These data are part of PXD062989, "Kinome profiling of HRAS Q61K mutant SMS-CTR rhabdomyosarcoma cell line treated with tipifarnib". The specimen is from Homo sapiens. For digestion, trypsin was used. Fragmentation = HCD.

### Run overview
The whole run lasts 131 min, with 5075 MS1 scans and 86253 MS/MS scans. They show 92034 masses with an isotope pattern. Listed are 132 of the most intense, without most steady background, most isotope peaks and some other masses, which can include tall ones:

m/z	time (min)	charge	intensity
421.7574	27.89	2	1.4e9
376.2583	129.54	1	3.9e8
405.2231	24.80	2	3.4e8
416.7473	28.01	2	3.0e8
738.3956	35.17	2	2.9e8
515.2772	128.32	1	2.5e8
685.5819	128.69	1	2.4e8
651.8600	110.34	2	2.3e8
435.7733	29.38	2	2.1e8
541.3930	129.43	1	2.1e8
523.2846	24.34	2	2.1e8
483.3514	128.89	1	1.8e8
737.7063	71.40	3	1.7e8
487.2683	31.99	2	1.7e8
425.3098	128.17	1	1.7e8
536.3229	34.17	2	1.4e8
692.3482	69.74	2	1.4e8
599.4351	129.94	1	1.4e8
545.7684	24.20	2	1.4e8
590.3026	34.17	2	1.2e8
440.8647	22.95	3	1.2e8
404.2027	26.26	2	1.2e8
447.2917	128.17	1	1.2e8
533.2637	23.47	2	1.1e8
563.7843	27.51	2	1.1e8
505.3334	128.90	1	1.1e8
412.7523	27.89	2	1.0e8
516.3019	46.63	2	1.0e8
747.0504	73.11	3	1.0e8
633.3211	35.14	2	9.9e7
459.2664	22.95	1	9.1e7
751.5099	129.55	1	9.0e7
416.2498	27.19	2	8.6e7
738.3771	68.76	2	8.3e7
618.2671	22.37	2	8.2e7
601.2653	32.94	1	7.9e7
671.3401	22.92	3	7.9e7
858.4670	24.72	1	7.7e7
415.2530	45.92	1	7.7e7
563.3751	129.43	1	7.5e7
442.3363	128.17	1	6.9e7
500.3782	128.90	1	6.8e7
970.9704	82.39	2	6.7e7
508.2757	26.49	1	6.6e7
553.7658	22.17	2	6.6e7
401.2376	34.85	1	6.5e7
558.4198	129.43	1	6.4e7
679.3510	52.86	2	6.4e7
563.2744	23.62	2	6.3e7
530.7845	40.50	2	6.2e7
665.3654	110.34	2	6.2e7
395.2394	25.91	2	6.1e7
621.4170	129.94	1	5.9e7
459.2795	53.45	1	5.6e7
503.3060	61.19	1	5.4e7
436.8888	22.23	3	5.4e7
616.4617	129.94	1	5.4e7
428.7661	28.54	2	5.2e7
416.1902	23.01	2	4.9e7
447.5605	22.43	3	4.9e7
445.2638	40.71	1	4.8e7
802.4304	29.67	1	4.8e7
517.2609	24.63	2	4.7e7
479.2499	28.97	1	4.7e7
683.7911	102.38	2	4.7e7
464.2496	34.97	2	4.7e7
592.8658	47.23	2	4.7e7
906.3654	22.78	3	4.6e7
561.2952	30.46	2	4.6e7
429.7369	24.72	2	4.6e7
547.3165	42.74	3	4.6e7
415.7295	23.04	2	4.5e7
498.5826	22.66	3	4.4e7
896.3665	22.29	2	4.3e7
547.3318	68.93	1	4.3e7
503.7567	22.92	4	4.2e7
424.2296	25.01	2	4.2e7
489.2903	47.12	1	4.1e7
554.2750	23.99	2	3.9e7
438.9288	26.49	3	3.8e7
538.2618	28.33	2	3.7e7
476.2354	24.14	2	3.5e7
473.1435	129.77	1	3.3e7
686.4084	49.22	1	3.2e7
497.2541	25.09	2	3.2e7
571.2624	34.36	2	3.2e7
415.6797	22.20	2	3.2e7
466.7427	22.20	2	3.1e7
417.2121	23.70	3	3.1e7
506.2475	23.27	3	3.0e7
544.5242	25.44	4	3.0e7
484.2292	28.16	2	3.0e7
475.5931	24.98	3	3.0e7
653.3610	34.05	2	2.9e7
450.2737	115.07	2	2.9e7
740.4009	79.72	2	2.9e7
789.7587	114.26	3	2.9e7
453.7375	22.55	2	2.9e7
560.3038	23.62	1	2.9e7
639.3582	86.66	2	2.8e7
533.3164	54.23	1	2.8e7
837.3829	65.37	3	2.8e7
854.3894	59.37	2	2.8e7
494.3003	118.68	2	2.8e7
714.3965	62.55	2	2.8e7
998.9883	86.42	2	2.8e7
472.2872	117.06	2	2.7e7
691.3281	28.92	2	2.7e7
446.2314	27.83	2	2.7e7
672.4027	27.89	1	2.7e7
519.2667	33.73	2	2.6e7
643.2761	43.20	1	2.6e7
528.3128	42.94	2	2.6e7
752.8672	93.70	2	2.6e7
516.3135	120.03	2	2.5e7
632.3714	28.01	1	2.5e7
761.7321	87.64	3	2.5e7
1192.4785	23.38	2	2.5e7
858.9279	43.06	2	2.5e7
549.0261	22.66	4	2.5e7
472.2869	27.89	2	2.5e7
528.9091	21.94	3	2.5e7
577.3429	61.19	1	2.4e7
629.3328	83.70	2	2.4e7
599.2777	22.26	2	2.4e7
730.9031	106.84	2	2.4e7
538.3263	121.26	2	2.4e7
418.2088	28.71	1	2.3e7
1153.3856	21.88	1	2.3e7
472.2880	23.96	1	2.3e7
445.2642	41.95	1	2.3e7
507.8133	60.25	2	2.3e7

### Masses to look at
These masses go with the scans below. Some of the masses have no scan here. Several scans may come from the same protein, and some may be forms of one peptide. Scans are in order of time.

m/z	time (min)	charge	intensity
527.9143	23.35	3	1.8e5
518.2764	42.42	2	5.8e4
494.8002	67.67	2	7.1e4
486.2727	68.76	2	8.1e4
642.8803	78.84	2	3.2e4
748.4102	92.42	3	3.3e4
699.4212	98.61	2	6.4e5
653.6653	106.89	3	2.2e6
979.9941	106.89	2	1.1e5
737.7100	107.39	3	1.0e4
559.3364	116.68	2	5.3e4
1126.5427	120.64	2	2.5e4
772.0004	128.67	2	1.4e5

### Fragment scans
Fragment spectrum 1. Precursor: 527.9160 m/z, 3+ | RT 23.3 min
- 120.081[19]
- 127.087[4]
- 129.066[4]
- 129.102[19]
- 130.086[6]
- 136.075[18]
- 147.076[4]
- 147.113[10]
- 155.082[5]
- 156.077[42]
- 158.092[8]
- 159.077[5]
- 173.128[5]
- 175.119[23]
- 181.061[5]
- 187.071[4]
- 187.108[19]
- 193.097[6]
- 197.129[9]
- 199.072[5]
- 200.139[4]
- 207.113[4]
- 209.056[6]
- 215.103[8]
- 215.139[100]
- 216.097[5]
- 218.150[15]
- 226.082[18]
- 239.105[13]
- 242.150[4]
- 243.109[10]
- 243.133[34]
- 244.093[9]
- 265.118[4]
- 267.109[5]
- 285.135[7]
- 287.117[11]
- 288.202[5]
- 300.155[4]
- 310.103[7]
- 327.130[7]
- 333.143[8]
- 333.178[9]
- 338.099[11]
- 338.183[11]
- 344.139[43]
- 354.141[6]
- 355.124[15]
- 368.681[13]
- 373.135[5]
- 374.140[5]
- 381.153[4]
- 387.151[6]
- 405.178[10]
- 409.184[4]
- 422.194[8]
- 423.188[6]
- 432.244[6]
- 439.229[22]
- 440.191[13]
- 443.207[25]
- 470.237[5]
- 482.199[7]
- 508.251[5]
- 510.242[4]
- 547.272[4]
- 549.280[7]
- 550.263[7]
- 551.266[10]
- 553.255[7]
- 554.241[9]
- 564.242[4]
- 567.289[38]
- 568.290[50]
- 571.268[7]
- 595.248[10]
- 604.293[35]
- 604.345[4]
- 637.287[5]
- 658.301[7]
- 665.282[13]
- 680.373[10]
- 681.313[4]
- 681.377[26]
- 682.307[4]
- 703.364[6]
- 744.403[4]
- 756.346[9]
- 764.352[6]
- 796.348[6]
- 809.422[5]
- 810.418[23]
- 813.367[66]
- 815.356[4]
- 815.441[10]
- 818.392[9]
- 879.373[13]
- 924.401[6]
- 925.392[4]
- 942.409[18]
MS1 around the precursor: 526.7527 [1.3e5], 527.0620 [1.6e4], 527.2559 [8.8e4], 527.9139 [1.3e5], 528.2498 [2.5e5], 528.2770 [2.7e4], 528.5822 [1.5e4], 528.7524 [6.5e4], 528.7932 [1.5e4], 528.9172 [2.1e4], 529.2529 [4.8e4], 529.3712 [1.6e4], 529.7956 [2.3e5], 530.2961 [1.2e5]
Annotated peaks:
m/z 147.113: y1
m/z 218.150: y2
m/z 333.178: y3
m/z 432.244: y4
m/z 547.272: y5
m/z 604.293: y6
m/z 703.364: y7
m/z 818.392: y8
m/z 285.135: b2
m/z 422.194: b3
m/z 665.282: b6
m/z 333.143: b6²⁺
m/z 764.352: b7
m/z 879.373: b8
m/z 440.191: b8²⁺
m/z 129.102: y1-H2O
m/z 130.086: y1-NH3
m/z 200.139: y2-H2O
m/z 637.287: a6
m/z 120.081: imm F
Candidate sequences:
#1 FHHEGGVDVGDVDAK: 0.99
Protein: ATP-citrate synthase (ACLY, P53396)

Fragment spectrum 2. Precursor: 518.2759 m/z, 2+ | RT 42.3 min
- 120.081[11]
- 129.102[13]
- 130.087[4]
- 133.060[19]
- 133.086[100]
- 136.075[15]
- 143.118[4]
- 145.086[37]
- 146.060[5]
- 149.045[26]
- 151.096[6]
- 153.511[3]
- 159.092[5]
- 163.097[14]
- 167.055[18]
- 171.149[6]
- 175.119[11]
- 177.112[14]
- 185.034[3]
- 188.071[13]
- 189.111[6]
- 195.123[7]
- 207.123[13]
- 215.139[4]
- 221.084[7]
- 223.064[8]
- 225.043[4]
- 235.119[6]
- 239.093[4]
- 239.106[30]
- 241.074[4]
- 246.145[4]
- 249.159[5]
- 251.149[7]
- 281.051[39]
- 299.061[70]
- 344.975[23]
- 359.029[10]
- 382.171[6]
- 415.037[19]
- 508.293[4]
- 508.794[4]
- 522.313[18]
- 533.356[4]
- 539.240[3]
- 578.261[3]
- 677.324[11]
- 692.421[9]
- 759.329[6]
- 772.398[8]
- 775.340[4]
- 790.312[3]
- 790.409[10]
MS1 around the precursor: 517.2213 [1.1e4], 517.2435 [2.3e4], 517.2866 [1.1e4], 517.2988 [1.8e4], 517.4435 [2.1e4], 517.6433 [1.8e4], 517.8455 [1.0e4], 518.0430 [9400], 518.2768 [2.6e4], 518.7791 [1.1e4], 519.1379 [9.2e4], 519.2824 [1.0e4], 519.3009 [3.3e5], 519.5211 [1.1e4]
Annotated peaks:
m/z 133.060: y1
m/z 246.145: y2
m/z 235.119: b2
m/z 578.261: b5
m/z 677.324: b6
m/z 790.409: b7
m/z 772.398: b7-H2O
m/z 207.123: a2
Candidate sequences:
#1 HPEVDVLIN: 0.70
Protein: ATP-citrate synthase (ACLY, P53396), if the peptide is right

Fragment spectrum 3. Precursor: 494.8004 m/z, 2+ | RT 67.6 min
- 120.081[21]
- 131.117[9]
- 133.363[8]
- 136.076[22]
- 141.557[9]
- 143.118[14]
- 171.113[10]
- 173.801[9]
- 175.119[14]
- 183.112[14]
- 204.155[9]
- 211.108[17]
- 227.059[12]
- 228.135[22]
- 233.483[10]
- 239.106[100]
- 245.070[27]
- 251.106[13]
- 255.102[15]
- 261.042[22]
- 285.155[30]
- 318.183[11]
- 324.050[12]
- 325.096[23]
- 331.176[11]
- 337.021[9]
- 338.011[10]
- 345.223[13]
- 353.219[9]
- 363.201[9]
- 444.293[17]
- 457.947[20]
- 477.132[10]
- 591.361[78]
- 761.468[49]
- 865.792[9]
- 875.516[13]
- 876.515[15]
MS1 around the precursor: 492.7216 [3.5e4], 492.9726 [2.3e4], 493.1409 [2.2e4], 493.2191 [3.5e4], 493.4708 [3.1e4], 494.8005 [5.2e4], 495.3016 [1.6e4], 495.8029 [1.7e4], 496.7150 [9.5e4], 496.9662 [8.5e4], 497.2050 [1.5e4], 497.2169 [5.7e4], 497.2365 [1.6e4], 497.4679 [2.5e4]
Annotated peaks:
m/z 175.119: y1
m/z 345.223: y3
m/z 444.293: y4
m/z 591.361: y5
m/z 761.468: y7
m/z 875.516: y8
m/z 228.135: b2
m/z 285.155: b3
m/z 211.108: b2-NH3
m/z 318.183: int. GIF
m/z 120.081: imm F
Candidate sequences:
#1 LNGIFVLGR: 0.99
Protein: ATP-citrate synthase (ACLY, P53396)

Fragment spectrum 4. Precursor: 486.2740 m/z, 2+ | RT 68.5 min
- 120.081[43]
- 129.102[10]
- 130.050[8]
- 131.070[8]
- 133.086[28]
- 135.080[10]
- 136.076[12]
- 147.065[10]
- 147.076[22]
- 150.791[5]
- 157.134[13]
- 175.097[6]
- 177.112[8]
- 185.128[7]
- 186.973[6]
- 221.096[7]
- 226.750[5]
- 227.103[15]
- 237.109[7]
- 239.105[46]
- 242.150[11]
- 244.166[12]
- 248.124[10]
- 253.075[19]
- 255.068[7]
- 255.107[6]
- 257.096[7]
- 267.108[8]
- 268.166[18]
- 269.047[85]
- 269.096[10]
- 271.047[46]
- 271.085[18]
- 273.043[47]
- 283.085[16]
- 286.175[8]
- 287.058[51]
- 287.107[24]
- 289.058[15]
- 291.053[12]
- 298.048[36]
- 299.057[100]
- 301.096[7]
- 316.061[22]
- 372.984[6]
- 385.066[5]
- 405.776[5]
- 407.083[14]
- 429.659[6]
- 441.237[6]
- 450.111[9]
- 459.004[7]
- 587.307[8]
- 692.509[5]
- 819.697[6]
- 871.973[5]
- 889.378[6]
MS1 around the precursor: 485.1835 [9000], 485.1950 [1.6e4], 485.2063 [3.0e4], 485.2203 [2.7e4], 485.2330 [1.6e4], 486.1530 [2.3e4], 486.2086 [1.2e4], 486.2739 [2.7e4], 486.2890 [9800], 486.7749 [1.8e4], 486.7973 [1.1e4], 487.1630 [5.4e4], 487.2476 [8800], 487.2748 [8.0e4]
Annotated peaks:
m/z 147.076: y1
m/z 248.124: y2
m/z 587.307: y5
m/z 185.128: b2
m/z 286.175: b3
m/z 130.050: y1-NH3
m/z 268.166: b3-H2O
m/z 157.134: a2
Candidate sequences:
#1 ALTVPELTQ: 0.65
Protein: Tubulin beta chain (TUBB, P07437) (or a close relative), if the peptide is right

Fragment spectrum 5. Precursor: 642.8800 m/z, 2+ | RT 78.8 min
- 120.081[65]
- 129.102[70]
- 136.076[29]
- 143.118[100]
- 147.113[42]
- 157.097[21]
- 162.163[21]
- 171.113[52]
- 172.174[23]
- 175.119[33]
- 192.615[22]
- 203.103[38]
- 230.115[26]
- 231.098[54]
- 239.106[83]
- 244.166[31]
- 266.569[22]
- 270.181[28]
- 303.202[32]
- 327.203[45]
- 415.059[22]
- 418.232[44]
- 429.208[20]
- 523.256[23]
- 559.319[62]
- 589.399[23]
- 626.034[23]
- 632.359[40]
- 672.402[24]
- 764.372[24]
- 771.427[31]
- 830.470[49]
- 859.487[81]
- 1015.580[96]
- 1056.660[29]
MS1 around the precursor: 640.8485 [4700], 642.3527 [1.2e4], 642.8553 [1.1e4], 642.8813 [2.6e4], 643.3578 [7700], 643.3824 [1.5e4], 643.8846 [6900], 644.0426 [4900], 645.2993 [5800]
Annotated peaks:
m/z 147.113: y1
m/z 303.202: y3
m/z 418.232: y4
m/z 632.359: y6
m/z 859.487: y8
m/z 1015.580: y10
m/z 171.113: b2
m/z 270.181: b3
m/z 327.203: b4
m/z 129.102: y1-H2O
m/z 143.118: a2
Candidate sequences:
#1 GLVGVNLTLDGVK: 0.99
Protein: ATP-citrate synthase (ACLY, P53396)

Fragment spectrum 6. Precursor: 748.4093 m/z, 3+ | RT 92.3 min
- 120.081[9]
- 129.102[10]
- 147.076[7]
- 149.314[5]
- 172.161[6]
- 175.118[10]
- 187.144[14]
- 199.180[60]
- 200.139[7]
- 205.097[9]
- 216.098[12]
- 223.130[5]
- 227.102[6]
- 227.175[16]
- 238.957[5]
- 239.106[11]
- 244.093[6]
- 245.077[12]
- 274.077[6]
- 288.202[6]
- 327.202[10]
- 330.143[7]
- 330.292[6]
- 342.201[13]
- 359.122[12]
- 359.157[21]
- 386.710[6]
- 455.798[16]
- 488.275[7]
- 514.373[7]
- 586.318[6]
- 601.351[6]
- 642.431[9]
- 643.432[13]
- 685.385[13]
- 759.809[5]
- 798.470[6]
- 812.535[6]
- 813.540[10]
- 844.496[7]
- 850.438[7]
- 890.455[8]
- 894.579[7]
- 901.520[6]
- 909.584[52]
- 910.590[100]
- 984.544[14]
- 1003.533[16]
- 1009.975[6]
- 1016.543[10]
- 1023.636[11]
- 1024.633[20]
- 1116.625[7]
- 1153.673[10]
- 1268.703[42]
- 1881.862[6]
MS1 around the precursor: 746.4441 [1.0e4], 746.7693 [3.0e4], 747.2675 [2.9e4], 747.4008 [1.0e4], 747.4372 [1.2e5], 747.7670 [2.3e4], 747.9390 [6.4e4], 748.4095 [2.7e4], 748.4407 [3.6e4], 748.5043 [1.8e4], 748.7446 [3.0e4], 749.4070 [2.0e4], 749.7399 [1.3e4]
Annotated peaks:
m/z 147.076: y1
m/z 359.157: y3
m/z 586.318: y5
m/z 685.385: y6
m/z 798.470: y7
m/z 227.175: b2
m/z 890.455: b7
m/z 1003.533: b8
m/z 1116.625: b9
m/z 244.093: y2-H2O
m/z 245.077: y2-NH3
m/z 199.180: a2
m/z 327.202: int. NLV
m/z 330.143: int. SQN
Candidate sequences:
#1 LLQDHPWLLSQNLVVKPDQ: 0.99
Protein: ATP-citrate synthase (ACLY, P53396)

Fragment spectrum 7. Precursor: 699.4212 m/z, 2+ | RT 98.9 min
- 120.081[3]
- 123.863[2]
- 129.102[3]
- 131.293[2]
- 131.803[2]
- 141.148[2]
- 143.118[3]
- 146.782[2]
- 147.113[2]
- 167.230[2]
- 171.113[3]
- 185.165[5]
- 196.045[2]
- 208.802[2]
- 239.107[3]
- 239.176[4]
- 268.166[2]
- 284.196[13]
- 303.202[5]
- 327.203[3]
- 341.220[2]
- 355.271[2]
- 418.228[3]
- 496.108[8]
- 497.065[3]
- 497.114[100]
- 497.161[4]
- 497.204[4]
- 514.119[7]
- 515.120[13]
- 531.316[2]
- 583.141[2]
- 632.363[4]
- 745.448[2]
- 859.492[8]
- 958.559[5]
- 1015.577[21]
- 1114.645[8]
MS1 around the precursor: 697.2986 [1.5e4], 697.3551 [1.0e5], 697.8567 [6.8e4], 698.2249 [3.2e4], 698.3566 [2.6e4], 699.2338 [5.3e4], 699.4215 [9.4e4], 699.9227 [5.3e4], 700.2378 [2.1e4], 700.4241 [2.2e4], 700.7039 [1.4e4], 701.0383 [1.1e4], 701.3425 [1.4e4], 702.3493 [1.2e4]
Compared with scan 5, the neutral mass is about 113.08 Da heavier. Shared peaks include scan 5's y1, y3, y4, y6, y8 and y10. Shifted by that mass: that scan's b2 to 284.196 (b3 here).
Annotated peaks:
m/z 147.113: y1
m/z 303.202: y3
m/z 418.228: y4
m/z 531.316: y5
m/z 632.363: y6
m/z 745.448: y7
m/z 859.492: y8
m/z 958.559: y9
m/z 1015.577: y10
m/z 1114.645: y11
m/z 171.113: b2
m/z 284.196: b3
m/z 129.102: y1-H2O
m/z 143.118: a2
m/z 327.203: int. VNL
Candidate sequences:
#1 LGLVGVNLTLDGVK: 0.99
Protein: ATP-citrate synthase (ACLY, P53396)

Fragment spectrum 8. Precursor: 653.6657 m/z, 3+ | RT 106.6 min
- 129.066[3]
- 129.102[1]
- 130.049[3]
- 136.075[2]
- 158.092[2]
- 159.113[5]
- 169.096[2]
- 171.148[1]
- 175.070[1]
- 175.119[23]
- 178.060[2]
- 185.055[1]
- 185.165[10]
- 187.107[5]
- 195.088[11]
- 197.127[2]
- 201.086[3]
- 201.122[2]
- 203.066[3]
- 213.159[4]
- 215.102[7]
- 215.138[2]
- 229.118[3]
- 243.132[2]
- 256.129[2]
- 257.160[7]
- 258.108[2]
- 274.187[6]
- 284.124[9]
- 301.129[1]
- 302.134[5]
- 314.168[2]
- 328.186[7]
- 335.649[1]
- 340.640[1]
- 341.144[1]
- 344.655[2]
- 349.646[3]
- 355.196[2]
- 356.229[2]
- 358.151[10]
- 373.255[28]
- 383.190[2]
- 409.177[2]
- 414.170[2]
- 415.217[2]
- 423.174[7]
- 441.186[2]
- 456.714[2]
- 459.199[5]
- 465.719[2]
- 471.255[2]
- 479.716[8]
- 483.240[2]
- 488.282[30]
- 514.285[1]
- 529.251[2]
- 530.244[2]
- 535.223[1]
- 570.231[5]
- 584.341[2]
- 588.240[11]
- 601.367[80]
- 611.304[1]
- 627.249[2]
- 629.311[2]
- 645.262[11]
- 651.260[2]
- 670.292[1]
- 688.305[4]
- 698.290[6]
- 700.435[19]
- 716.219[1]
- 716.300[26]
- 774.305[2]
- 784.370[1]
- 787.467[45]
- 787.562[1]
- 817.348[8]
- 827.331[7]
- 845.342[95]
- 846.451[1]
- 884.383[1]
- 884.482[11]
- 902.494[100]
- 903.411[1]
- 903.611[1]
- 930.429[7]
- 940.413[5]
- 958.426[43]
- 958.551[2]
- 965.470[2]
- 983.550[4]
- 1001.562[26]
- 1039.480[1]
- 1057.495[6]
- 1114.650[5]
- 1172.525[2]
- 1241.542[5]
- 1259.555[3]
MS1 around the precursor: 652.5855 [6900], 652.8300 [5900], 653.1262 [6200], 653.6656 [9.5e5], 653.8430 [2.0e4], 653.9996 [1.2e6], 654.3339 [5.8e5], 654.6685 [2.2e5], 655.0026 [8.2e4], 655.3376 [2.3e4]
Annotated peaks:
m/z 175.119: y1
m/z 274.187: y2
m/z 373.255: y3
m/z 488.282: y4
m/z 601.367: y5
m/z 700.435: y6
m/z 787.467: y7
m/z 902.494: y8
m/z 1001.562: y9
m/z 1114.650: y10
m/z 195.088: b2
m/z 358.151: b3
m/z 459.199: b4
m/z 588.240: b5
m/z 645.262: b6
m/z 716.300: b7
m/z 845.342: b8
m/z 423.174: b8²⁺
m/z 958.426: b9
m/z 479.716: b9²⁺
m/z 1057.495: b10
m/z 529.251: b10²⁺
m/z 1172.525: b11
m/z 1259.555: b12
m/z 158.092: y1-NH3
m/z 257.160: y2-NH3
m/z 356.229: y3-NH3
m/z 471.255: y4-NH3
m/z 584.341: y5-NH3
m/z 884.482: y8-H2O
m/z 983.550: y9-H2O
m/z 441.186: b4-H2O
m/z 570.231: b5-H2O
m/z 627.249: b6-H2O
m/z 698.290: b7-H2O
m/z 349.646: b7-H2O²⁺
m/z 827.331: b8-H2O
m/z 414.170: b8-H2O²⁺
m/z 940.413: b9-H2O
m/z 1039.480: b10-H2O
m/z 1241.542: b12-H2O
m/z 688.305: a7
m/z 817.348: a8
m/z 930.429: a9
m/z 129.066: int. GA
m/z 159.113: int. SV-CO
m/z 169.096: int. SV-H2O
m/z 175.070: int. DS-CO
m/z 185.055: int. DS-H2O
m/z 185.165: int. LV-CO
m/z 187.107: int. SV
m/z 201.086: int. AE
m/z 201.122: int. LD-CO
m/z 203.066: int. DS
m/z 213.159: int. LV
m/z 215.102: int. VD
m/z 215.138: int. EL-CO
m/z 229.118: int. LD
m/z 243.132: int. EL
m/z 258.108: int. EGA
m/z 284.124: int. VDS-H2O
m/z 301.129: int. HY
m/z 302.134: int. VDS
m/z 314.168: int. AEL
m/z 328.186: int. LVD
m/z 415.217: int. LVDS
m/z 136.075: imm Y
Candidate sequences:
#1 GHYTEGAELVDSVLDVVR: 0.99
Protein: Tubulin beta chain (TUBB, P07437) (or a close relative)

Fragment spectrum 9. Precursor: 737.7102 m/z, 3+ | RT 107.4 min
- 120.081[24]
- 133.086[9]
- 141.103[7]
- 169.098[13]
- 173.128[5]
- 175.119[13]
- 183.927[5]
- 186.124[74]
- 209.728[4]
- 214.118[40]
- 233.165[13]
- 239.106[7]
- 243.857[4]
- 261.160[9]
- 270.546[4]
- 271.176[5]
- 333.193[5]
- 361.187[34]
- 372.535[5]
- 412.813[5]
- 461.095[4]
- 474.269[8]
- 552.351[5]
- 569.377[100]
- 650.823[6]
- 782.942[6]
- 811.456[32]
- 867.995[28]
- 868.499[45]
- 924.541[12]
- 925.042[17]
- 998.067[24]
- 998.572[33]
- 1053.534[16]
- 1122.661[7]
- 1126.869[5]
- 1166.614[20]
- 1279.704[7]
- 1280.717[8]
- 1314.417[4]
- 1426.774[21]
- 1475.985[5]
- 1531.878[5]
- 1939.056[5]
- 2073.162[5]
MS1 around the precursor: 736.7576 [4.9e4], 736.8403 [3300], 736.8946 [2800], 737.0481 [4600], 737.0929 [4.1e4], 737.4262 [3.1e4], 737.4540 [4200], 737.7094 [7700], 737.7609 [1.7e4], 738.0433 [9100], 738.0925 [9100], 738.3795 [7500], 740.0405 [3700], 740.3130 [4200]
Annotated peaks: nothing assigned
Candidate sequences: no reliable match

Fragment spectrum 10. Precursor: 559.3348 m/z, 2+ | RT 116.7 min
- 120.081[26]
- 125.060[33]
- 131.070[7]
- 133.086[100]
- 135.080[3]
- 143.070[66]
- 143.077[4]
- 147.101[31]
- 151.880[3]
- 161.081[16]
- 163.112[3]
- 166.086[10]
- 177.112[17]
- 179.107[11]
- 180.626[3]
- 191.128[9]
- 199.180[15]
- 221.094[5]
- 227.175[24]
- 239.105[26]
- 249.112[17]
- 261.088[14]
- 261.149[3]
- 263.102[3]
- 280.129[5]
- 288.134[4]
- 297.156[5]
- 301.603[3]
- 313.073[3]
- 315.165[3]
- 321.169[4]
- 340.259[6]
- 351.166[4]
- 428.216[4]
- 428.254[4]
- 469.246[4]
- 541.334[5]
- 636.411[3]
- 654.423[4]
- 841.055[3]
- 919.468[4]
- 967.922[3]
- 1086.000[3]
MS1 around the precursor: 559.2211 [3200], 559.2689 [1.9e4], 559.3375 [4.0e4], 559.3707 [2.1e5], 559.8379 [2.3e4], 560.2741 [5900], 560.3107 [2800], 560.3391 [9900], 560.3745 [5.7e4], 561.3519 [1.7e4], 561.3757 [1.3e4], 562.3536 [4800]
Annotated peaks:
m/z 166.086: y1
m/z 280.129: y2
m/z 351.166: y3
m/z 227.175: b2
m/z 340.259: b3
m/z 654.423: b7
m/z 263.102: y2-NH3
m/z 636.411: b7-H2O
m/z 199.180: a2
m/z 120.081: imm F
Candidate sequences:
#1 ILIIGGSIANF: 0.95
Protein: ATP-citrate synthase (ACLY, P53396)

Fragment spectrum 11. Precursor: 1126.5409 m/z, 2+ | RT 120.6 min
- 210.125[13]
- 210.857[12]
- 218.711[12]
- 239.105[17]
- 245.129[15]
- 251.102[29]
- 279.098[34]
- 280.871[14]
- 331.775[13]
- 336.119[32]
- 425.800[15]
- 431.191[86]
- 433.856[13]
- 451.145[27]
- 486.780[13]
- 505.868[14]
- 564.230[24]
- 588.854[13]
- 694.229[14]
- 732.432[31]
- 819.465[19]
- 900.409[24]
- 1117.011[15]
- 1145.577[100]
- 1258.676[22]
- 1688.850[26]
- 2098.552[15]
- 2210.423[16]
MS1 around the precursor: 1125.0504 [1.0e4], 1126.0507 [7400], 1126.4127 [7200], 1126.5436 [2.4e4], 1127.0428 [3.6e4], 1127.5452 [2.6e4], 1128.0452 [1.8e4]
Annotated peaks:
m/z 732.432: y6
m/z 819.465: y7
m/z 1145.577: y10
m/z 1258.676: y11
m/z 1688.850: y15
m/z 279.098: b2
m/z 336.119: b3
m/z 451.145: b4
m/z 564.230: b5
m/z 251.102: a2
m/z 245.129: int. PF
m/z 431.191: int. PFAD
Candidate sequences:
#1 DYGDLPFADIPNDSPFQ[+0.9840]IVK: 0.80
Protein: Arginase-1 (ARG1, P05089), if the peptide is right

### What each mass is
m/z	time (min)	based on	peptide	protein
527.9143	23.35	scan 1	FHHEGGVDVGDVDAK	ACLY
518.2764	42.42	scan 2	HPEVDVLIN (uncertain)	ACLY, if the peptide is right
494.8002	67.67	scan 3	LNGIFVLGR	ACLY
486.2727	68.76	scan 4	ALTVPELTQ (uncertain)	TUBB (or a close relative), if the peptide is right
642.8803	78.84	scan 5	GLVGVNLTLDGVK	ACLY
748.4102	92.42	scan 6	LLQDHPWLLSQNLVVKPDQ	ACLY
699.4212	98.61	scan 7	LGLVGVNLTLDGVK	ACLY
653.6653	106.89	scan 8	GHYTEGAELVDSVLDVVR	TUBB (or a close relative)
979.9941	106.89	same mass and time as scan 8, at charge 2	GHYTEGAELVDSVLDVVR	TUBB (or a close relative)
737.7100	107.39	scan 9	unknown	-
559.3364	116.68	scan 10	ILIIGGSIANF	ACLY
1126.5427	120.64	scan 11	DYGDLPFADIPNDSPFQ[+0.9840]IVK (uncertain)	ARG1, if the peptide is right
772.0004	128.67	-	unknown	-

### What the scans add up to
- Scans 1, 3, 5, 6, 7 and 10: 6 peptides of ATP-citrate synthase (ACLY, P53396). These scans cover residues 43-61, 69-82, 134-148, 337-347 and 1057-1065 of its 1101 residues. Scan 2 may belong here too.